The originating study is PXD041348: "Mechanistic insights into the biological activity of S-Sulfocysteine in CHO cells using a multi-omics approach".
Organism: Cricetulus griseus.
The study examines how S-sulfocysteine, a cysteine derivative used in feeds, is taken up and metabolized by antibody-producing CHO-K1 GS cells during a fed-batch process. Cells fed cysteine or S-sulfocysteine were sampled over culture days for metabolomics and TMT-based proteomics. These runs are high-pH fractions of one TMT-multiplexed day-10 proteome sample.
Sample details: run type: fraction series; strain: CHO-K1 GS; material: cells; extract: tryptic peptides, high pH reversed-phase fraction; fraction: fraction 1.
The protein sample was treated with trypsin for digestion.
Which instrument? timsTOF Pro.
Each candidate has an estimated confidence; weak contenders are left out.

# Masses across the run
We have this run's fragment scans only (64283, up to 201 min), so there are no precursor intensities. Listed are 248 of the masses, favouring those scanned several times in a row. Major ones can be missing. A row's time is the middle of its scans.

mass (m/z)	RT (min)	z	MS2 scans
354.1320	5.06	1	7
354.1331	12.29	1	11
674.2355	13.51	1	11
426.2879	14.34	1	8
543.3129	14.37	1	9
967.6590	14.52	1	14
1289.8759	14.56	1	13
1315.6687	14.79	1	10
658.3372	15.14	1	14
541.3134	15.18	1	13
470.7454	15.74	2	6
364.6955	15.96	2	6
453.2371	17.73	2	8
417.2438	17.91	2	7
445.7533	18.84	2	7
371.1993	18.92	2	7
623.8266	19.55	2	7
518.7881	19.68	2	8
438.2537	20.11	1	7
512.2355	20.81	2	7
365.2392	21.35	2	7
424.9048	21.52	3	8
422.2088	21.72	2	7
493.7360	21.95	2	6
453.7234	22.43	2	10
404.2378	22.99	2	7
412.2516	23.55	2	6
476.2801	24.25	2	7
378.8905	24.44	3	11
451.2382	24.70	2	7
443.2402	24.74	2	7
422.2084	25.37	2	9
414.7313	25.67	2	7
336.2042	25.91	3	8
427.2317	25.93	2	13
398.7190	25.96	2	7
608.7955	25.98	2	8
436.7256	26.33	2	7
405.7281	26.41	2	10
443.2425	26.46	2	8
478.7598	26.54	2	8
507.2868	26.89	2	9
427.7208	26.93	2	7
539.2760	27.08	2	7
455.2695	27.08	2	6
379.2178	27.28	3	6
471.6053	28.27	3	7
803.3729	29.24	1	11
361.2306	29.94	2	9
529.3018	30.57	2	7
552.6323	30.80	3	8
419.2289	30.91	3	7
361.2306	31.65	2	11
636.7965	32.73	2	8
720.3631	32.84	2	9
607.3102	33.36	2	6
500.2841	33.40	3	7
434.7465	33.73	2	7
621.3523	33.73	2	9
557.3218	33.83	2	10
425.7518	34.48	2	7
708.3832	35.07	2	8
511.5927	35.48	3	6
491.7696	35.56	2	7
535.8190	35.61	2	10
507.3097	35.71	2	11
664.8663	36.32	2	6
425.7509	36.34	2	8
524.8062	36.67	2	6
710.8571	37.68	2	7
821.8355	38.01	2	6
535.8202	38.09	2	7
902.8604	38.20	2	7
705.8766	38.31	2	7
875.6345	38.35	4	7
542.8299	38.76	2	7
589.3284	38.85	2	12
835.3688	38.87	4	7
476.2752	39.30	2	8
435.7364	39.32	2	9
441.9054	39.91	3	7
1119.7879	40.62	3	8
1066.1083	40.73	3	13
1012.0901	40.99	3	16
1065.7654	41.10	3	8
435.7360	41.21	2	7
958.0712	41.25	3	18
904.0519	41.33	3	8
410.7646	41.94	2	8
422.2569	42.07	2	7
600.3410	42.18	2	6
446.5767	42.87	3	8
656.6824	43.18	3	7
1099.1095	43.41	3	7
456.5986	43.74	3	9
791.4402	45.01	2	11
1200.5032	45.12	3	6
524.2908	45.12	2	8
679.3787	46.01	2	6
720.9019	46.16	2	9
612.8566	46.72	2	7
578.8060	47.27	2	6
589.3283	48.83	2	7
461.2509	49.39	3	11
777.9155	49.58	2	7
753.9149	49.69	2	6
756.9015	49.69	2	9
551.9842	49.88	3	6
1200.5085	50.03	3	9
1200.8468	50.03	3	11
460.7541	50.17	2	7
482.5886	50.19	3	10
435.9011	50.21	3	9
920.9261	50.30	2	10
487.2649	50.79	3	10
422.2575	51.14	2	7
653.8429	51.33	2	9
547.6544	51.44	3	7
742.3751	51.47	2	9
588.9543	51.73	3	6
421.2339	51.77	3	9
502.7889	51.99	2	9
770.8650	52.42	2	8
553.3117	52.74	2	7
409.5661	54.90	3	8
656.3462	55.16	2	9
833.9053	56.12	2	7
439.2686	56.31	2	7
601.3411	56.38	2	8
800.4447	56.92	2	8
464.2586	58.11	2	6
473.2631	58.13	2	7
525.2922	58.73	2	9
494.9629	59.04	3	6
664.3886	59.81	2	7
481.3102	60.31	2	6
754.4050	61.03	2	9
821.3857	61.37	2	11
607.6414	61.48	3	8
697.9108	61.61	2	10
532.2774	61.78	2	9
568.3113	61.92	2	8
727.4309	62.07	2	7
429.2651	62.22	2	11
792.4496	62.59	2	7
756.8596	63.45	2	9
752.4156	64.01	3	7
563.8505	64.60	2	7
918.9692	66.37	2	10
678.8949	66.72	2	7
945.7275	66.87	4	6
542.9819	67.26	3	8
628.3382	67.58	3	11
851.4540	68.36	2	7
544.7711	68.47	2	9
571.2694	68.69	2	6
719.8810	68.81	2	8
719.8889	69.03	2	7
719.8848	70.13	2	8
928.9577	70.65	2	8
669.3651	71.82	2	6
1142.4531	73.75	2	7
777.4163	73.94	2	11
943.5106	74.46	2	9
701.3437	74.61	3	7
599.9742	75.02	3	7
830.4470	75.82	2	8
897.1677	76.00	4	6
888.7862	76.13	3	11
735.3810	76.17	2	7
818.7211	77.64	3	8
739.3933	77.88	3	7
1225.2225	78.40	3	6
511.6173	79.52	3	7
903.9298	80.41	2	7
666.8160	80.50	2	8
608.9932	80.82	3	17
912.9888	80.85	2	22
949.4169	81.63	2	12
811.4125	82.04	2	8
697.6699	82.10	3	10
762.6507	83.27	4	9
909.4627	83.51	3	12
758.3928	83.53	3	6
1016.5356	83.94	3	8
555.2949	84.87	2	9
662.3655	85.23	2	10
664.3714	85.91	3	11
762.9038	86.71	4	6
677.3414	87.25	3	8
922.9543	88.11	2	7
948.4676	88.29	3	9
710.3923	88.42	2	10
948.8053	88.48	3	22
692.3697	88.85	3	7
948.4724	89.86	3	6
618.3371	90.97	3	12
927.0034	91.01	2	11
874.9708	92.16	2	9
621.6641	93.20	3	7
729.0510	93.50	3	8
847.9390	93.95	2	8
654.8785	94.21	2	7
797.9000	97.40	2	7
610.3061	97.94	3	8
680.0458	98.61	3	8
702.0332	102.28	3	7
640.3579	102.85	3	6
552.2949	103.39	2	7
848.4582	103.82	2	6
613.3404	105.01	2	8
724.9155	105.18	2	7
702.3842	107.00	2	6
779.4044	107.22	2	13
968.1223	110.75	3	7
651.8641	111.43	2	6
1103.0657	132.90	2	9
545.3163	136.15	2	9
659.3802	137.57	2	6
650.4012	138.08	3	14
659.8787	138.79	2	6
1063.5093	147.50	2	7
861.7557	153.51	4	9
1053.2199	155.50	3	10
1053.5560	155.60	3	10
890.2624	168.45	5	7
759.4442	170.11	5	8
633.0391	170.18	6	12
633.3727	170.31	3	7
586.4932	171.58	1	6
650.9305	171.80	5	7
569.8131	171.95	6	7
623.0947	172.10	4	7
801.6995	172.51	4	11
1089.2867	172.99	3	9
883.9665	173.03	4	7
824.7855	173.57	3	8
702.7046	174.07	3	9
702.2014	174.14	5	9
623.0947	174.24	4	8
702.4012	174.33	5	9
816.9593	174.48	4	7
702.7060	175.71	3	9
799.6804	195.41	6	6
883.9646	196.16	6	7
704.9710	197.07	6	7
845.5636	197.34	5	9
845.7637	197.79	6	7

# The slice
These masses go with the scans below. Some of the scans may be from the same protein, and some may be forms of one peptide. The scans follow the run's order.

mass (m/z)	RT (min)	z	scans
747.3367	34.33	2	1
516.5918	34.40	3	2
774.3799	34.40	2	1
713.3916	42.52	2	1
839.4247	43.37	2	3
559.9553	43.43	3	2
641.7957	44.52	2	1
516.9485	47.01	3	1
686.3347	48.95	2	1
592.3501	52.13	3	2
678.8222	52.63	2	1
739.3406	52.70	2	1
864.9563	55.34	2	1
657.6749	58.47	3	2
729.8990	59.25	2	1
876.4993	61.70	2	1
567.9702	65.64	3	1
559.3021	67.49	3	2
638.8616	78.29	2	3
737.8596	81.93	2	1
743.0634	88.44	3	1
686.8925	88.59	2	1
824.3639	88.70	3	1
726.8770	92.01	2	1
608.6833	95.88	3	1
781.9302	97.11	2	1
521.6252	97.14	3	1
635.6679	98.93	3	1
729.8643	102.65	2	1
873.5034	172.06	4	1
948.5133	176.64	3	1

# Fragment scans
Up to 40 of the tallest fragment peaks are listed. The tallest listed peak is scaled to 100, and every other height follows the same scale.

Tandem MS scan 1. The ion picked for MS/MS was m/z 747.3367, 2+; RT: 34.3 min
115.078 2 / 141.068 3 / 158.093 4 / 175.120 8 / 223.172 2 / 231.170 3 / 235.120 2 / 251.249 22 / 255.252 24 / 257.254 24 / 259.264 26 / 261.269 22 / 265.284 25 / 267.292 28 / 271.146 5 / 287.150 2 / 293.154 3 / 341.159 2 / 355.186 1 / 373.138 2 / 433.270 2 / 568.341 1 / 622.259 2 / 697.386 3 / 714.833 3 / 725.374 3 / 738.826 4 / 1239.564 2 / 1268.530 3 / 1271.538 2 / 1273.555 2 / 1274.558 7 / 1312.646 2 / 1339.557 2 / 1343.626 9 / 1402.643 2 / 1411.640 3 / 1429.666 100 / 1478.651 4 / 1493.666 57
Ions assigned:
m/z 175.12: y1+
m/z 622.26: y5+
m/z 433.27: b1+
m/z 725.37: b3+
m/z 158.09: y1-NH3+
m/z 568.34: a2+
m/z 697.39: a3+
m/z 738.83: precursor-NH3++
m/z 1493.67: precursor+
Top candidate: (tmtpro)-QYEM(ox)GEC(cam)TR [probable, 90%]
Protein: U2AF1 factor (U2af1, A0A8C2LGJ6)

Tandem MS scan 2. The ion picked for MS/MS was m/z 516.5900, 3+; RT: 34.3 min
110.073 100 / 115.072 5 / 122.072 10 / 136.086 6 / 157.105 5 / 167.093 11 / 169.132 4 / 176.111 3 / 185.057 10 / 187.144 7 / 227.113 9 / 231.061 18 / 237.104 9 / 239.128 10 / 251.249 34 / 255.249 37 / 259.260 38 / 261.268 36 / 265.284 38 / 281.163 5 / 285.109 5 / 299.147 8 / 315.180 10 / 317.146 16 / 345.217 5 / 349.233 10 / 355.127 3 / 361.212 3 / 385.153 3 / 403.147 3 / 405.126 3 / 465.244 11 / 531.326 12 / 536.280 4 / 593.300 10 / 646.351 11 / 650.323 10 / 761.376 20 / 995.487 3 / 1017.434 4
Ions assigned:
m/z 531.33: y5+
m/z 646.35: y6+
m/z 761.38: y7+
m/z 465.24: b1+
m/z 536.28: b2+
m/z 593.30: b3+
m/z 650.32: b4+
m/z 1017.43: b7+
m/z 403.15: int. DDAT
m/z 110.07: Imm-H
Top candidate: (tmtpro)-C(cam)AGGHDDATLAR [confident, 99%]
Protein: DNA ligase (Lig3, G3GTU1)

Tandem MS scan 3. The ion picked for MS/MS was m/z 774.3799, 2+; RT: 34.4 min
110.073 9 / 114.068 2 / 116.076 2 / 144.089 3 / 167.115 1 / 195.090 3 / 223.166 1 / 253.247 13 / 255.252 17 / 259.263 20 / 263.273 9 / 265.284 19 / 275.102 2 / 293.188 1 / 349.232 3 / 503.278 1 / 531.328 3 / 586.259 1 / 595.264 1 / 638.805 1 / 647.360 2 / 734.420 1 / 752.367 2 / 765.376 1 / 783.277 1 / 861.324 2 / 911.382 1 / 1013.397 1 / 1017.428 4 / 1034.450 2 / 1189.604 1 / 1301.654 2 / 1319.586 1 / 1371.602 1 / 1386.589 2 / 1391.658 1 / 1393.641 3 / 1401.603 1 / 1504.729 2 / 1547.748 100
Ions assigned:
m/z 531.33: y5+
m/z 1017.43: b7+
m/z 595.26: b9++
m/z 586.26: b9-H2O++
m/z 765.38: precursor-H2O++
m/z 1547.75: precursor+
m/z 110.07: Imm-H
Top candidate: (tmtpro)-C(cam)AGGHDDATLAR [possible, 60%]; alternatively something else [possible, 40%]
Protein: DNA ligase (Lig3, G3GTU1), if the peptide is right

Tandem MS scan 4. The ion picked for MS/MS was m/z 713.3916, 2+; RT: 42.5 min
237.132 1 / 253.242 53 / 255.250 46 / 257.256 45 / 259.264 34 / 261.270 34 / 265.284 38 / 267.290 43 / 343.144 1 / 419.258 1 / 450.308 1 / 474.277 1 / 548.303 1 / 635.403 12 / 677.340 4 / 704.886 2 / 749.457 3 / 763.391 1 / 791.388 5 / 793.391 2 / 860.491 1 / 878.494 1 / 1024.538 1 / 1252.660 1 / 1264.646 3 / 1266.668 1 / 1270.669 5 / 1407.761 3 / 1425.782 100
Ions assigned:
m/z 635.40: y3+
m/z 749.46: y4+
m/z 878.49: y5+
m/z 419.26: b1+
m/z 548.30: b2+
m/z 677.34: b3+
m/z 791.39: b4+
m/z 860.49: y5-H2O+
m/z 763.39: a4+
m/z 704.89: precursor-NH3++
m/z 1425.78: precursor+
Top candidate: (tmtpro)-NEENPSK(tmtpro) [likely, 75%]; alternatively something else [unlikely, 25%]
Protein: Lipoprotein lipase (H671_1g2493, A0A061IKA1), if the peptide is right

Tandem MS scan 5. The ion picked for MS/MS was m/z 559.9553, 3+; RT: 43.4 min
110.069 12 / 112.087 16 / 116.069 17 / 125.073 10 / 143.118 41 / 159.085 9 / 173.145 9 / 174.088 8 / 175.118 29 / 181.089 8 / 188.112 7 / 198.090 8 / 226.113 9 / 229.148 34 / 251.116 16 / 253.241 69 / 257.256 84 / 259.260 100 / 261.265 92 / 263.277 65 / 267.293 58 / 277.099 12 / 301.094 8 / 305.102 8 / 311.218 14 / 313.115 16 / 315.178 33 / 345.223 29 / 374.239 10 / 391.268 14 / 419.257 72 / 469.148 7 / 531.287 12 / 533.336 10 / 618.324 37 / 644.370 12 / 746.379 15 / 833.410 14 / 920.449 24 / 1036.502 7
Ions assigned:
m/z 175.12: y1+
m/z 345.22: y3+
m/z 531.29: y5+
m/z 618.32: y6+
m/z 746.38: y7+
m/z 833.41: y8+
m/z 920.45: y9+
m/z 419.26: b1+
m/z 644.37: b3+
m/z 391.27: a1+
m/z 112.09: Imm-R-NH3
Top candidate: (tmtpro)-NPQNSSQSADGLR [confident, 99%]
Protein: U2AF1 factor (U2af1, A0A8C2LGJ6)

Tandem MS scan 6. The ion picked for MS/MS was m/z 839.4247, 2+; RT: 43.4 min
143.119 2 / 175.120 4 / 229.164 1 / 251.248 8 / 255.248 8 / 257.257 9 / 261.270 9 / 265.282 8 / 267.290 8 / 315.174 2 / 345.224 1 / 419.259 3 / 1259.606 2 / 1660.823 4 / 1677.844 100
Same neutral mass as scan 5, at another charge and at about the same time. Shared peaks include that scan's b1+, y1+ and y3+.
Ions assigned:
m/z 175.12: y1+
m/z 345.22: y3+
m/z 1259.61: y12+
m/z 419.26: b1+
m/z 1677.84: precursor+
Top candidate: (tmtpro)-NPQNSSQSADGLR [probable, 90%]
Protein: U2AF1 factor (U2af1, A0A8C2LGJ6)

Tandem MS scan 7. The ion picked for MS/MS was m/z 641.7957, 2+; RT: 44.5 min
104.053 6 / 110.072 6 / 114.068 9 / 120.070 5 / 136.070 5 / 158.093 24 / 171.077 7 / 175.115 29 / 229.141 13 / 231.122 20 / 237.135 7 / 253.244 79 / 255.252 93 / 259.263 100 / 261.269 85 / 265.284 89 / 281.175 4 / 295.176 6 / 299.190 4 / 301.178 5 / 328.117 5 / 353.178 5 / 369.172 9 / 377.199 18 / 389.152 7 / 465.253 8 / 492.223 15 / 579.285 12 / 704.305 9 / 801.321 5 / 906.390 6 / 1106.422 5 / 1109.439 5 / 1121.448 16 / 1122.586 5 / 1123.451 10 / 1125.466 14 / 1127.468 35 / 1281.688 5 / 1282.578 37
Ions assigned:
m/z 377.20: y3+
m/z 492.22: y4+
m/z 704.31: y6+
m/z 465.25: b1+
m/z 579.29: b2+
m/z 906.39: b5+
m/z 158.09: y1-NH3+
m/z 801.32: y7-NH3+
m/z 1282.58: precursor+
m/z 104.05: Imm-M
Top candidate: (tmtpro)-C(cam)NPDDMAR [probable, 90%]
Protein: DNA ligase (Lig3, G3GTU1)

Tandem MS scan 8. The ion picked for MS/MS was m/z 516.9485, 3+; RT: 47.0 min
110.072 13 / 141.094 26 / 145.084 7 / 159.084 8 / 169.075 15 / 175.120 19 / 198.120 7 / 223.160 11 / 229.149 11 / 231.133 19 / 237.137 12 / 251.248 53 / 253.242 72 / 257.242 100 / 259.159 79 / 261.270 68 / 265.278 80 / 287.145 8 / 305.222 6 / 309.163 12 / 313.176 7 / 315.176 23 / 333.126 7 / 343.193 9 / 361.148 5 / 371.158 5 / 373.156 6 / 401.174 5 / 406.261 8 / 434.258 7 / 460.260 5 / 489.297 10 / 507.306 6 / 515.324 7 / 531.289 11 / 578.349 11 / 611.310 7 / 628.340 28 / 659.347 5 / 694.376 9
Ions assigned: no assignments
Top candidate: unknown

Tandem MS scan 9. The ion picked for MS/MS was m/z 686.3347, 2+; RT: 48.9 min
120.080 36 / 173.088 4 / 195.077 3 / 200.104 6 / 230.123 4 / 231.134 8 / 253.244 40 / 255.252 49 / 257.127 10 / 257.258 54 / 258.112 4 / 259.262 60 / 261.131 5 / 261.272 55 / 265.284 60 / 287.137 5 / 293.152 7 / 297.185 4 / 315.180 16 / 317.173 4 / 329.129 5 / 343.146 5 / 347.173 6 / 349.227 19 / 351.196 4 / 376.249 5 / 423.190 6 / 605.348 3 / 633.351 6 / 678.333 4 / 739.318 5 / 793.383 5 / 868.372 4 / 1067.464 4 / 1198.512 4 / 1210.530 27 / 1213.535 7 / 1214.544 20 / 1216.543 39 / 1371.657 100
Ions assigned:
m/z 739.32: y5+
m/z 376.25: b1+
m/z 633.35: b3+
m/z 793.38: b4+
m/z 287.14: y2-NH3+
m/z 1371.66: precursor+
m/z 120.08: Imm-F
Top candidate: (tmtpro)-AQEC(cam)FQER [probable, 90%]
Protein: Disintegrin and metalloproteinase domain-containing protein 17 (Adam17, Q6W3F8)

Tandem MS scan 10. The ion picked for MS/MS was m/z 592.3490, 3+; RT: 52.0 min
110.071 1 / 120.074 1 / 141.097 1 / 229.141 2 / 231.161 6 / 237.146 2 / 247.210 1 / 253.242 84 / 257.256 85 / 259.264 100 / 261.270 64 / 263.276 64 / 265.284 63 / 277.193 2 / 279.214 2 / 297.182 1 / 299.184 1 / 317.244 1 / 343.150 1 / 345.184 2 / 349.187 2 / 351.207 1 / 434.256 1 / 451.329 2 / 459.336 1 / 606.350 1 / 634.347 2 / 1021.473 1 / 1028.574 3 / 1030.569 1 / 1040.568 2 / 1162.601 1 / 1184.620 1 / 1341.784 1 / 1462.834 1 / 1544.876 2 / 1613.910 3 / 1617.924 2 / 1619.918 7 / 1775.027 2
Ions assigned: no assignments
Top candidate: no confident match

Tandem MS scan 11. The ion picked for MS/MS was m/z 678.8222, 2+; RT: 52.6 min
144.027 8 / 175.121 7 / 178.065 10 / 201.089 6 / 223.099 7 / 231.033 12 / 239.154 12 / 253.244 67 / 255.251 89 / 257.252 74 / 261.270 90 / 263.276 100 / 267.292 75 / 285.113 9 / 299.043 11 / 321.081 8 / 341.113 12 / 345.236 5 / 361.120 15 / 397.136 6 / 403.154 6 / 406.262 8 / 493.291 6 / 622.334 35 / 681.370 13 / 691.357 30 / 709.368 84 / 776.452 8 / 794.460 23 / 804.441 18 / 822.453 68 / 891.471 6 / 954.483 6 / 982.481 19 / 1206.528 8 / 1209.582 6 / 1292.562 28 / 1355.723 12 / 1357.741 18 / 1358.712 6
Ions assigned:
m/z 406.26: b1+
m/z 493.29: b2+
m/z 622.33: b3+
m/z 709.37: b4+
m/z 822.45: b5+
m/z 982.48: b6+
m/z 691.36: b4-H2O+
m/z 804.44: b5-H2O+
m/z 681.37: a4+
m/z 794.46: a5+
m/z 954.48: a6+
Top candidate: (tmtpro)-TSESLC(cam)QNN [confident, 99%]
Protein: Exportin-1 (H671_1g3232, A0A061II77)

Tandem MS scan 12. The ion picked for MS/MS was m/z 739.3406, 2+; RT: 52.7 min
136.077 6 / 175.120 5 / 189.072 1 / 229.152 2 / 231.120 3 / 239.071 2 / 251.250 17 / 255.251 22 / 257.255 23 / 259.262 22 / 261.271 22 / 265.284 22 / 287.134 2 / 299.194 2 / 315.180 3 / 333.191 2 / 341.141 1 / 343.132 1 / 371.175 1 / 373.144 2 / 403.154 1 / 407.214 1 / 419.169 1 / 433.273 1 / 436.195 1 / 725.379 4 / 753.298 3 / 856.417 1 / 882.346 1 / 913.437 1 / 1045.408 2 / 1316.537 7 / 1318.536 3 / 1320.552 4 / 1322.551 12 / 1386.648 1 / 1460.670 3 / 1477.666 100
Against scan 1, the neutral mass is about 15.99 Da lighter. Shared peaks include scan 1's b1+, b3+ and y1+.
Ions assigned:
m/z 175.12: y1+
m/z 436.20: y3+
m/z 753.30: y6+
m/z 882.35: y7+
m/z 1045.41: y8+
m/z 433.27: b1+
m/z 725.38: b3+
m/z 856.42: b4+
m/z 913.44: b5+
m/z 419.17: y3-NH3+
m/z 1477.67: precursor+
m/z 136.08: Imm-Y
Top candidate: (tmtpro)-QYEMGEC(cam)TR [probable, 90%]
Protein: U2AF1 factor (U2af1, A0A8C2LGJ6)

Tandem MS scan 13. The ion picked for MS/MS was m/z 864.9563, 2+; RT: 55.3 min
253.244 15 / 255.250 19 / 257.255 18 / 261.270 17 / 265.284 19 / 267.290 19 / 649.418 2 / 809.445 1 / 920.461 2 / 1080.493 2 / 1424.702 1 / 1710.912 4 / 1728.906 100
Ions assigned:
m/z 649.42: y3+
m/z 809.45: y4+
m/z 920.46: b6+
m/z 1080.49: b7+
m/z 1728.91: precursor+
Top candidate: (tmtpro)-AADETQC(cam)PTK(tmtpro) [possible, 60%]; alternatively something else [possible, 40%]
Protein: DNA ligase (Lig3, G3GTU1), if the peptide is right

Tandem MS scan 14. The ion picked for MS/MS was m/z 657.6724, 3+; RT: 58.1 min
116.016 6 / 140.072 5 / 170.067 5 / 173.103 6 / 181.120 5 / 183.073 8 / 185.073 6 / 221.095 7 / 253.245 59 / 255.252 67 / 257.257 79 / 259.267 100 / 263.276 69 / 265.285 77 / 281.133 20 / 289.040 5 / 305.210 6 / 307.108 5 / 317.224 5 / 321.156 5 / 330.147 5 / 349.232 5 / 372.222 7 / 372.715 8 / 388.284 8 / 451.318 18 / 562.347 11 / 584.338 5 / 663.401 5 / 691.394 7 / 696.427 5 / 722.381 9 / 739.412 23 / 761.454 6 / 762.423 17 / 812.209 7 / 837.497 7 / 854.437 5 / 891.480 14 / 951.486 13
Ions assigned:
m/z 451.32: y1+
m/z 739.41: y3+
m/z 854.44: y4+
m/z 951.49: y5+
m/z 762.42: b4+
m/z 891.48: b5+
m/z 562.35: y2-NH3+
m/z 722.38: y3-NH3+
m/z 183.07: b2-H2O+
m/z 372.72: b4-H2O++
Top candidate: (ac)-GTEK(tmtpro)EEPDC(cam)QK(tmtpro) [confident, 99%]
Protein: Acyl-CoA-binding domain-containing protein 4 isoform X1 (Acbd4, A0A9J7KBK2)

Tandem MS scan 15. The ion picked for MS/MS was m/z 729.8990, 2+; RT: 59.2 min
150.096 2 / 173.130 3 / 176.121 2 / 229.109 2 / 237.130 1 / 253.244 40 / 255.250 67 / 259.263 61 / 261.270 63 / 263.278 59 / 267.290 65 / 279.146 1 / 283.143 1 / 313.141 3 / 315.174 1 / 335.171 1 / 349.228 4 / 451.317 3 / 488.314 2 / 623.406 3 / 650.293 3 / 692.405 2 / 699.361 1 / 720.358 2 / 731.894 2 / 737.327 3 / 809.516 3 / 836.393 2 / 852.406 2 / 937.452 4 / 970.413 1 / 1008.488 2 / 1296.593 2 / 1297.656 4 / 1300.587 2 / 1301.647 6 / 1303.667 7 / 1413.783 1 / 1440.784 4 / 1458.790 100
Ions assigned:
m/z 451.32: y1+
m/z 623.41: y3+
m/z 809.52: y5+
m/z 650.29: b3+
m/z 737.33: b4+
m/z 836.39: b5+
m/z 937.45: b6+
m/z 1008.49: b7+
m/z 1458.79: precursor+
Top candidate: (tmtpro)-DDDSVTAK(tmtpro) [probable, 90%]
Protein: ARF GTPase-activating protein GIT2 isoform X11 (Git2, A0A9J7FYN1)

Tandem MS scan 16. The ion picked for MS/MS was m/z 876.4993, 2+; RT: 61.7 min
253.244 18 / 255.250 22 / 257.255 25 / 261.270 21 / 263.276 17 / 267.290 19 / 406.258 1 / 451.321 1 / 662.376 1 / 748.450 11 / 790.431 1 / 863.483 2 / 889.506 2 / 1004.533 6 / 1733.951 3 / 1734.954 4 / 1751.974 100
Ions assigned:
m/z 451.32: y1+
m/z 748.45: y4+
m/z 863.48: y5+
m/z 406.26: b1+
m/z 662.38: b3+
m/z 790.43: b4+
m/z 889.51: b5+
m/z 1004.53: b6+
m/z 1751.97: precursor+
Top candidate: (tmtpro)-TQQQVDPEAK(tmtpro) [probable, 90%]
Protein: RING-type E3 ubiquitin-protein ligase PPIL2 (Ppil2, G3HFY4)

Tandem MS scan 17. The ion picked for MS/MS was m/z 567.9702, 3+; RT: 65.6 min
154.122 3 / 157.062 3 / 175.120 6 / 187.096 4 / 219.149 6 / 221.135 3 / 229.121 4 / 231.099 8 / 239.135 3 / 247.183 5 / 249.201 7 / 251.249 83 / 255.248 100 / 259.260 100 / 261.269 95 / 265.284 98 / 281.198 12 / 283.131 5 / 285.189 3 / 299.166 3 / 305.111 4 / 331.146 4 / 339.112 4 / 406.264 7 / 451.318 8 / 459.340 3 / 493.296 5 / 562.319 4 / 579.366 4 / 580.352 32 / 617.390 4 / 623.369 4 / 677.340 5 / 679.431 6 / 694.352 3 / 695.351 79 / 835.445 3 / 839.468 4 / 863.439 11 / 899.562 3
Ions assigned:
m/z 451.32: y1+
m/z 580.35: y2+
m/z 679.43: y3+
m/z 839.47: y4+
m/z 406.26: b1+
m/z 493.30: b2+
m/z 695.35: b4+
m/z 863.44: b6+
m/z 562.32: b3-H2O+
m/z 677.34: b4-H2O+
m/z 835.45: a6+
Top candidate: (tmtpro)-TSSDPAC(cam)VEK(tmtpro) [confident, 99%]
Protein: Exportin-1 (H671_1g3232, A0A061II77)

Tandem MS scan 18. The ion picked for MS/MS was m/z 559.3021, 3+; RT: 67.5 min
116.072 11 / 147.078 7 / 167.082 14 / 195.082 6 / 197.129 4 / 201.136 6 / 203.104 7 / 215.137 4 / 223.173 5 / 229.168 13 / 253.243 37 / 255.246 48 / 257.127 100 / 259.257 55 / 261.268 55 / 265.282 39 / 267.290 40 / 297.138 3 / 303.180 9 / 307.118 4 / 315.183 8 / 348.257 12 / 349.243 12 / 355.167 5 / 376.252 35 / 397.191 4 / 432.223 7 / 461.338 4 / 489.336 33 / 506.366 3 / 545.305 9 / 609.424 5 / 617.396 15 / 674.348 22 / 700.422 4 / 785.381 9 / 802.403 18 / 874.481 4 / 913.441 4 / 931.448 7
Ions assigned:
m/z 303.18: y2+
m/z 432.22: y3+
m/z 545.31: y4+
m/z 674.35: y5+
m/z 802.40: y6+
m/z 931.45: y7+
m/z 376.25: b1+
m/z 489.34: b2+
m/z 617.40: b3+
m/z 785.38: y6-NH3+
m/z 913.44: y7-H2O+
m/z 348.26: a1+
m/z 461.34: a2+
Top candidate: (tmtpro)-ALQQEQEIEQR [confident, 99%]
Protein: Transcriptional repressor beta isoform 1 (H671_1g1482, A0A061ILZ3)

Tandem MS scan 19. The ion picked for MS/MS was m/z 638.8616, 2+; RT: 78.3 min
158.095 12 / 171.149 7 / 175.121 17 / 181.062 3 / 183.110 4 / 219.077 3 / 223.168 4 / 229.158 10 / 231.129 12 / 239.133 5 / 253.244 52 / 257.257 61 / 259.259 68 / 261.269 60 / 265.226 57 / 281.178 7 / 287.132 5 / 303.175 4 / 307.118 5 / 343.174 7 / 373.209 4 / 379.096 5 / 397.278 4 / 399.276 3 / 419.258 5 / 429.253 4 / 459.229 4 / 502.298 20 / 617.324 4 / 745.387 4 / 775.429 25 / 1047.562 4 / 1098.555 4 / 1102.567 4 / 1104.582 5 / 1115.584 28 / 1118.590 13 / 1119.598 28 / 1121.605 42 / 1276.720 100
Ions assigned:
m/z 175.12: y1+
m/z 502.30: y4+
m/z 617.32: y5+
m/z 745.39: y6+
m/z 419.26: b1+
m/z 775.43: b4+
m/z 158.10: y1-NH3+
m/z 287.13: y2-NH3+
m/z 1276.72: precursor+
Top candidate: (tmtpro)-NLQDVVER [probable, 90%]
Protein: DNA ligase (Lig3, G3GTU1)

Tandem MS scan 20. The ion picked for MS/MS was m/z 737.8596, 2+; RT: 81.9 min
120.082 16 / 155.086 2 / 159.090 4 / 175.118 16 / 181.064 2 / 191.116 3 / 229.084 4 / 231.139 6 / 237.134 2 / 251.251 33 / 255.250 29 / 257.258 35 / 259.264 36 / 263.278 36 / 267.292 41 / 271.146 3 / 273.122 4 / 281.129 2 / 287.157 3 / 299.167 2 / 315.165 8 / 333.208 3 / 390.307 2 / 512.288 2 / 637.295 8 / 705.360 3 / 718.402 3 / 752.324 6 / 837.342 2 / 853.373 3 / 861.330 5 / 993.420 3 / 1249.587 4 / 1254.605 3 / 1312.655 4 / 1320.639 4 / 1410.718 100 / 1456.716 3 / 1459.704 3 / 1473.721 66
Ions assigned:
m/z 175.12: y1+
m/z 637.30: y5+
m/z 752.32: y6+
m/z 853.37: y7+
m/z 273.12: y2-NH3+
m/z 390.31: a1+
m/z 120.08: Imm-F
Top candidate: (tmtpro)-LGM(ox)TDAFEDR [probable, 90%]
Protein: Serpin B6 (LOC100760352, A0A8C2M7B0)

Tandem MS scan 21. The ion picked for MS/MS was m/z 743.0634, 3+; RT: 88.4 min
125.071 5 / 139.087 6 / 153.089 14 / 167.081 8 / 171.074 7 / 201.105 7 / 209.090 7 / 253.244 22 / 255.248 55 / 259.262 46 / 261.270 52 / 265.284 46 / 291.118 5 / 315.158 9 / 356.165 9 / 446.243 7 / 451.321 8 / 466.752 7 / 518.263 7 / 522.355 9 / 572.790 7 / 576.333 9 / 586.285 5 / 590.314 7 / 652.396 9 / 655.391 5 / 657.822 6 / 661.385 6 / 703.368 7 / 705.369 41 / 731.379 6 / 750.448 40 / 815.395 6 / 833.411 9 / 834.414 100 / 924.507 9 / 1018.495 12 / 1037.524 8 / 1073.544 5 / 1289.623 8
Ions assigned:
m/z 451.32: y1+
m/z 522.36: y2+
m/z 750.45: y4+
m/z 576.33: b3+
m/z 705.37: b4+
m/z 834.41: b5+
m/z 1018.50: b7+
m/z 1289.62: b10-H2O+
Top candidate: (tmtpro)-AAEEEPSTSTAVPMAK(tmtpro) [probable, 90%]
Protein: RING-type E3 ubiquitin-protein ligase PPIL2 (Ppil2, G3HFY4)

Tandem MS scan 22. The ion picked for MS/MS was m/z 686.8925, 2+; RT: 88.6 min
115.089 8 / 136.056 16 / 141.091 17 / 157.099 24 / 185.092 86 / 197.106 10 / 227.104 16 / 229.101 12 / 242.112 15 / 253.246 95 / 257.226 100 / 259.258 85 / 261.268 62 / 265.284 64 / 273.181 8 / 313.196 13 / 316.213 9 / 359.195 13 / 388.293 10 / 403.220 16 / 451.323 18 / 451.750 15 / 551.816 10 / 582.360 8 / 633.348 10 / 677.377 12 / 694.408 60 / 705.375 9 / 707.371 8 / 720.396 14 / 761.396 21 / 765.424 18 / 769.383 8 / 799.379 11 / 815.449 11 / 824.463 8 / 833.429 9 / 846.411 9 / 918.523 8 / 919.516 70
Ions assigned:
m/z 451.32: y1+
m/z 694.41: y3+
m/z 919.52: y5+
m/z 185.09: b2+
m/z 242.11: b3+
m/z 677.38: y3-NH3+
m/z 451.75: y5-NH3++
m/z 157.10: a2+
Top candidate: (ac)-AAGVLPQNEK(tmtpro) [possible, 50%]; alternatively something else [possible, 50%]
Protein: Protein tyrosine phosphatase domain-containing protein 1 (Ptpdc1, G3GUH5), if the peptide is right

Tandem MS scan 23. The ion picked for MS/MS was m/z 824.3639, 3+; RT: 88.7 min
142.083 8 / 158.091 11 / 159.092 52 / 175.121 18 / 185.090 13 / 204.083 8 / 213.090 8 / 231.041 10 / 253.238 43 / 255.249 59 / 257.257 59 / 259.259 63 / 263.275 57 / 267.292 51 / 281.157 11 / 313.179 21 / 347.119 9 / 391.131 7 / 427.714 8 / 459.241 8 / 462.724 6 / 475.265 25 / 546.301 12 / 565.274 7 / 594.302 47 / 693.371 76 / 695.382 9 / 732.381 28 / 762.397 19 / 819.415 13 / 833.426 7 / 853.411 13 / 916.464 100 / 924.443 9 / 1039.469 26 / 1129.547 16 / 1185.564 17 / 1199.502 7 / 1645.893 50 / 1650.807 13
Ions assigned:
m/z 175.12: y1+
m/z 475.27: y4+
m/z 546.30: y5+
m/z 732.38: y6+
m/z 819.42: y7+
m/z 916.46: y8+
m/z 1185.56: y11+
m/z 594.30: b3+
m/z 693.37: b4+
m/z 853.41: b5+
m/z 924.44: b6+
m/z 1039.47: b7+
m/z 1199.50: b8+
m/z 158.09: y1-NH3+
m/z 159.09: Imm-W
Top candidate: (tmtpro)-SSDVC(cam)ADC(cam)SGPDPSWASVNR [confident, 99%]
Protein: ARF GTPase-activating protein GIT2 isoform X11 (Git2, A0A9J7FYN1)

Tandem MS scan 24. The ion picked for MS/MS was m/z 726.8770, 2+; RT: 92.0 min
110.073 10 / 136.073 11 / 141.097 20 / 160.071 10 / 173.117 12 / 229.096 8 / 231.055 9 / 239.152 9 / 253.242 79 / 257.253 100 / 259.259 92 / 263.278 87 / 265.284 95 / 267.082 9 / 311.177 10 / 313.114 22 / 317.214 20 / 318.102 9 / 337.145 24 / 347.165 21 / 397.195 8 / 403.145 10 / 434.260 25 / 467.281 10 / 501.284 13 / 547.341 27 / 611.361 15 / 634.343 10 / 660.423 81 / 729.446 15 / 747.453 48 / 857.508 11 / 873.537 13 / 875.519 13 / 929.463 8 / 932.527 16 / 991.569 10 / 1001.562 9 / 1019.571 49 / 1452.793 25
Ions assigned:
m/z 434.26: b1+
m/z 547.34: b2+
m/z 660.42: b3+
m/z 747.45: b4+
m/z 875.52: b5+
m/z 932.53: b6+
m/z 1019.57: b7+
m/z 729.45: b4-H2O+
m/z 857.51: b5-H2O+
m/z 1001.56: b7-H2O+
m/z 991.57: a7+
Top candidate: (tmtpro)-ELLSQGSVNSD [confident, 99%]
Protein: Serpin B6 (LOC100760352, A0A8C2M7B0)

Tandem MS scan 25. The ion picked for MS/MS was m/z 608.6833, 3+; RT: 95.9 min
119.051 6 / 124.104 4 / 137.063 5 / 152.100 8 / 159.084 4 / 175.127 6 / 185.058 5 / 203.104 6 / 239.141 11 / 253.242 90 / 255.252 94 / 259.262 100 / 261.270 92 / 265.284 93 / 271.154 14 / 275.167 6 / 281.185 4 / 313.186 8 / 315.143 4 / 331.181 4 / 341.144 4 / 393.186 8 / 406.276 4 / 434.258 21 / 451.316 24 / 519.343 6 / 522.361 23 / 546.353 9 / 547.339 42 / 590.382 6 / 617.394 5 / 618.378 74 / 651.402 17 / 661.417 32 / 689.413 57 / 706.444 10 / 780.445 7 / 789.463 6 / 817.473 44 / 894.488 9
Ions assigned:
m/z 451.32: y1+
m/z 522.36: y2+
m/z 651.40: y3+
m/z 780.45: y4+
m/z 894.49: y5+
m/z 434.26: b1+
m/z 547.34: b2+
m/z 618.38: b3+
m/z 689.41: b4+
m/z 817.47: b5+
m/z 519.34: a2+
m/z 590.38: a3+
m/z 661.42: a4+
m/z 313.19: int. AQL
Top candidate: (tmtpro)-ELAAQLNEEAK(tmtpro) [confident, 99%]
Protein: FACT complex subunit (Supt16h, A0A8C2M120)

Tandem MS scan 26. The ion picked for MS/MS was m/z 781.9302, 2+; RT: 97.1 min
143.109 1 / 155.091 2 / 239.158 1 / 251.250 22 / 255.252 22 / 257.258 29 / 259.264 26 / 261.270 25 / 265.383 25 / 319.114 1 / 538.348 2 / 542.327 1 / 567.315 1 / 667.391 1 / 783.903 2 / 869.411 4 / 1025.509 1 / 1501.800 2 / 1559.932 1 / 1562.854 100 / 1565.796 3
Ions assigned:
m/z 538.35: y2+
m/z 667.39: y3+
m/z 567.32: b2+
m/z 1025.51: b6+
m/z 1562.85: precursor+
Top candidate: (tmtpro)-DFTDIESK(tmtpro) [probable, 90%]
Protein: Lipoprotein lipase (H671_1g2493, A0A061IKA1)

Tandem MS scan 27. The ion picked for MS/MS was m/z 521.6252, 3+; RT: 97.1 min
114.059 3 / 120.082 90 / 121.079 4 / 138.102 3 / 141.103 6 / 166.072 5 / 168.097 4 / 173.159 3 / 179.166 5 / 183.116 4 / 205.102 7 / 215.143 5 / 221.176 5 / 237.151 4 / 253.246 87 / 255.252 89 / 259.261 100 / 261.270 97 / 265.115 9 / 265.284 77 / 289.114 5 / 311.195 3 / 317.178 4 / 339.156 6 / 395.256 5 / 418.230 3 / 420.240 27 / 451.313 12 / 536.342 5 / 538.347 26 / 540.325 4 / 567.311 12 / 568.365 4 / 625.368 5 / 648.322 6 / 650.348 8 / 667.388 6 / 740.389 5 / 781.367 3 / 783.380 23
The same neutral mass as scan 26, in a different charge state and at about the same time. The peaks in common include that scan's b2+, y2+ and y3+.
Ions assigned:
m/z 451.31: y1+
m/z 538.35: y2+
m/z 667.39: y3+
m/z 420.24: b1+
m/z 567.31: b2+
m/z 783.38: b4+
m/z 650.35: b3-H2O+
m/z 120.08: Imm-F
Top candidate: (tmtpro)-DFTDIESK(tmtpro) [confident, 99%]
Protein: Lipoprotein lipase (H671_1g2493, A0A061IKA1)

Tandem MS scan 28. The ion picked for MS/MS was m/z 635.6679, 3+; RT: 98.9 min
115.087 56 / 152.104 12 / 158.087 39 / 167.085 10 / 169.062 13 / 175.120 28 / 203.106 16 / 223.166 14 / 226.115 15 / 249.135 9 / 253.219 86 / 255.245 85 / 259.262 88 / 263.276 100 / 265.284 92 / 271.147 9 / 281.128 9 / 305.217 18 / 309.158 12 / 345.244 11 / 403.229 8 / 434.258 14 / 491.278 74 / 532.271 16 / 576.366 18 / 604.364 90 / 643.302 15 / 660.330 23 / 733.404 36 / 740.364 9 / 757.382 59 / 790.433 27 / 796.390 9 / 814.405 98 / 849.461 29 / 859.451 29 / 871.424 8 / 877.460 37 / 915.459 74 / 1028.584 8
Ions assigned:
m/z 175.12: y1+
m/z 403.23: y3+
m/z 532.27: y4+
m/z 660.33: y5+
m/z 757.38: y6+
m/z 814.41: y7+
m/z 915.46: y8+
m/z 434.26: b1+
m/z 491.28: b2+
m/z 604.36: b3+
m/z 733.40: b4+
m/z 790.43: b5+
m/z 877.46: b6+
m/z 643.30: y5-NH3+
m/z 740.36: y6-NH3+
m/z 796.39: y7-H2O+
m/z 859.45: b6-H2O+
m/z 576.37: a3+
m/z 849.46: a6+
m/z 305.22: cleaved tag
Top candidate: (tmtpro)-EGLEGSLTGPQELDR [confident, 99%]
Protein: Acyl-CoA-binding domain-containing protein 4 isoform X1 (Acbd4, A0A9J7KBK2)

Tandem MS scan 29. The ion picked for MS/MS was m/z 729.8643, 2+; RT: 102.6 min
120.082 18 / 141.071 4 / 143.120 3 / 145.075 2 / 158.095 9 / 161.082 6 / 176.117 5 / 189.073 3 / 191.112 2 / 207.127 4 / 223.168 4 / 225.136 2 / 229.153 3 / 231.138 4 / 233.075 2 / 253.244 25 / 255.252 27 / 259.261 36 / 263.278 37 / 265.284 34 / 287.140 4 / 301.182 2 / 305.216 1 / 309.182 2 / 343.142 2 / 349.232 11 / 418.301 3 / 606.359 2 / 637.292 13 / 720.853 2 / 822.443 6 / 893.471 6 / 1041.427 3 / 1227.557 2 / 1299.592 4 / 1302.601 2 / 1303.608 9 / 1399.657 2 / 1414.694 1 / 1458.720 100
Ions assigned:
m/z 637.29: y5+
m/z 1041.43: y9+
m/z 418.30: b1+
m/z 606.36: b3+
m/z 893.47: b6+
m/z 158.10: y1-NH3+
m/z 720.85: precursor-H2O++
m/z 1458.72: precursor+
m/z 120.08: Imm-F
m/z 305.22: cleaved tag
Top candidate: (tmtpro)-LGMTDAFEDR [probable, 90%]
Protein: Serpin B6 (LOC100760352, A0A8C2M7B0)

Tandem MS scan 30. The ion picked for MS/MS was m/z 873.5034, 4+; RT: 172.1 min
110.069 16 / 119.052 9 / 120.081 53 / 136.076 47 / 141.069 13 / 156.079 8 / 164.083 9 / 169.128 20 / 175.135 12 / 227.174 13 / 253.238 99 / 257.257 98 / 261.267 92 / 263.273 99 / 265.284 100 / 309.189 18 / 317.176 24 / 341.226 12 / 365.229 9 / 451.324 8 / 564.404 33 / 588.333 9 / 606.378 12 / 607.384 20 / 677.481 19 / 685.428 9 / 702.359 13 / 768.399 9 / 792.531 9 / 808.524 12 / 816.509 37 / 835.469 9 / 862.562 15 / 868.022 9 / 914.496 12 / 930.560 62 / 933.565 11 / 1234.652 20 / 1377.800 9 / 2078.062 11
Ions assigned:
m/z 451.32: y1+
m/z 564.40: y2+
m/z 677.48: y3+
m/z 862.56: y5+
m/z 606.38: b3+
m/z 816.51: b5+
m/z 930.56: b6+
m/z 685.43: b4-H2O+
m/z 120.08: Imm-F
m/z 136.08: Imm-Y
Top candidate: (tmtpro)-ISTPLNPGNPVNNQVFIQEYVANLLK(tmtpro) [probable, 90%]
Protein: Exportin-1 (H671_1g3232, A0A061II77)

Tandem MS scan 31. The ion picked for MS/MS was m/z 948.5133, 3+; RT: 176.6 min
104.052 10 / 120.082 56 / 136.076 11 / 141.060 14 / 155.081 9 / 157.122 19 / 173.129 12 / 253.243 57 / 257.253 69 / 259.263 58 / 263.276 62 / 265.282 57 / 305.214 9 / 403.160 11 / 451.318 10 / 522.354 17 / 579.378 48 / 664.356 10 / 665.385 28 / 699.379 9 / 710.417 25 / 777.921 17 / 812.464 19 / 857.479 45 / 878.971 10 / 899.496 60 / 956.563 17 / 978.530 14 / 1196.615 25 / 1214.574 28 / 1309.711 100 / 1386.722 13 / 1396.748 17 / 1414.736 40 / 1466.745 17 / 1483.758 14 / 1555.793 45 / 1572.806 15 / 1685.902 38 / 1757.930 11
Ions assigned:
m/z 451.32: y1+
m/z 522.35: y2+
m/z 579.38: y3+
m/z 710.42: y4+
m/z 857.48: y5+
m/z 956.56: y6+
m/z 665.39: b3+
m/z 812.46: b4+
m/z 899.50: b5+
m/z 1414.74: b10+
m/z 1572.81: b12+
m/z 1685.90: b13+
m/z 978.53: b6-H2O+
m/z 1196.62: b8-H2O+
m/z 1309.71: b9-H2O+
m/z 1396.75: b10-H2O+
m/z 1483.76: b11-H2O+
m/z 1555.79: b12-NH3+
m/z 104.05: Imm-M
m/z 120.08: Imm-F
m/z 305.21: cleaved tag
Top candidate: (tmtpro)-NVFFSPMSISSALAMVFMGAK(tmtpro) [confident, 99%]
Protein: Serpin B6 (LOC100760352, A0A8C2M7B0)

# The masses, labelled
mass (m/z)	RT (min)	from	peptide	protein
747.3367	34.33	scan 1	(tmtpro)-QYEM(ox)GEC(cam)TR	U2af1
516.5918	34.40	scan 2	(tmtpro)-C(cam)AGGHDDATLAR	Lig3
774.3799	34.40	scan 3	(tmtpro)-C(cam)AGGHDDATLAR (uncertain)	Lig3, if the peptide is right
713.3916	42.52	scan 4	(tmtpro)-NEENPSK(tmtpro) (uncertain)	Lipoprotein lipase (A0A061IKA1), if the peptide is right
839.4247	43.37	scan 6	(tmtpro)-NPQNSSQSADGLR	U2af1
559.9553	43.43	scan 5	(tmtpro)-NPQNSSQSADGLR	U2af1
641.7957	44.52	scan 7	(tmtpro)-C(cam)NPDDMAR	Lig3
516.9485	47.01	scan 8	unlabelled	-
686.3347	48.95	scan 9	(tmtpro)-AQEC(cam)FQER	Adam17
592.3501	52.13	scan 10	unlabelled	-
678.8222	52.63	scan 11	(tmtpro)-TSESLC(cam)QNN	Exportin-1 (A0A061II77)
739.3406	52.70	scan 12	(tmtpro)-QYEMGEC(cam)TR	U2af1
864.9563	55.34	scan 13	(tmtpro)-AADETQC(cam)PTK(tmtpro) (uncertain)	Lig3, if the peptide is right
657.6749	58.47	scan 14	(ac)-GTEK(tmtpro)EEPDC(cam)QK(tmtpro)	Acbd4
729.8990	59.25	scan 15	(tmtpro)-DDDSVTAK(tmtpro)	Git2
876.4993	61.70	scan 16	(tmtpro)-TQQQVDPEAK(tmtpro)	Ppil2
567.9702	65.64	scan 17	(tmtpro)-TSSDPAC(cam)VEK(tmtpro)	Exportin-1 (A0A061II77)
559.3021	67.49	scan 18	(tmtpro)-ALQQEQEIEQR	Transcriptional repressor beta isoform 1 (A0A061ILZ3)
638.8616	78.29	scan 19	(tmtpro)-NLQDVVER	Lig3
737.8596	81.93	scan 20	(tmtpro)-LGM(ox)TDAFEDR	Serpin B6 (A0A8C2M7B0)
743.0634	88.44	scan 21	(tmtpro)-AAEEEPSTSTAVPMAK(tmtpro)	Ppil2
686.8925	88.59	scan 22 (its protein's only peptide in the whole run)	(ac)-AAGVLPQNEK(tmtpro) (uncertain)	Ptpdc1, if the peptide is right (rests on one peptide)
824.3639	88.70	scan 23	(tmtpro)-SSDVC(cam)ADC(cam)SGPDPSWASVNR	Git2
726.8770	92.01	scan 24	(tmtpro)-ELLSQGSVNSD	Serpin B6 (A0A8C2M7B0)
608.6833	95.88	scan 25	(tmtpro)-ELAAQLNEEAK(tmtpro)	Supt16h
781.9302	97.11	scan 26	(tmtpro)-DFTDIESK(tmtpro)	Lipoprotein lipase (A0A061IKA1)
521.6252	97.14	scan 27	(tmtpro)-DFTDIESK(tmtpro)	Lipoprotein lipase (A0A061IKA1)
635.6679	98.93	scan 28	(tmtpro)-EGLEGSLTGPQELDR	Acbd4
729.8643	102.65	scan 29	(tmtpro)-LGMTDAFEDR	Serpin B6 (A0A8C2M7B0)
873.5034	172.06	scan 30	(tmtpro)-ISTPLNPGNPVNNQVFIQEYVANLLK(tmtpro)	Exportin-1 (A0A061II77)
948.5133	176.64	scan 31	(tmtpro)-NVFFSPMSISSALAMVFMGAK(tmtpro)	Serpin B6 (A0A8C2M7B0)

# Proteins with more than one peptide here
- Scans 1, 5, 6 and 12: 2 peptides of U2AF1 factor (U2af1, A0A8C2LGJ6). These scans cover residues 55-67 and 158-166 of its 240 residues.
- Scans 2, 7 and 19: 3 peptides of DNA ligase (Lig3, G3GTU1). These scans cover residues 338-345, 448-455 and 730-741 of its 1014 residues. Scans 3 and 13 may belong here too.
- Scans 11, 17 and 30: 3 peptides of Exportin-1 (H671_1g3232, A0A061II77). These scans cover residues 113-122, 159-167 and 936-961 of its 4590 residues.
- Scans 14 and 28: 2 peptides of Acyl-CoA-binding domain-containing protein 4 isoform X1 (Acbd4, A0A9J7KBK2). These scans cover residues 2-12 and 249-263 of its 334 residues.
- Scans 15 and 23: 2 peptides of ARF GTPase-activating protein GIT2 isoform X11 (Git2, A0A9J7FYN1). These scans cover residues 7-26 and 124-131 of its 760 residues.
- Scans 16 and 21: 2 peptides of RING-type E3 ubiquitin-protein ligase PPIL2 (Ppil2, G3HFY4). These scans cover residues 452-461 and 493-508 of its 521 residues.
- Scans 20, 24, 29 and 31: 3 peptides of Serpin B6 (LOC100760352, A0A8C2M7B0). These scans cover residues 47-67, 171-181 and 312-321 of its 399 residues.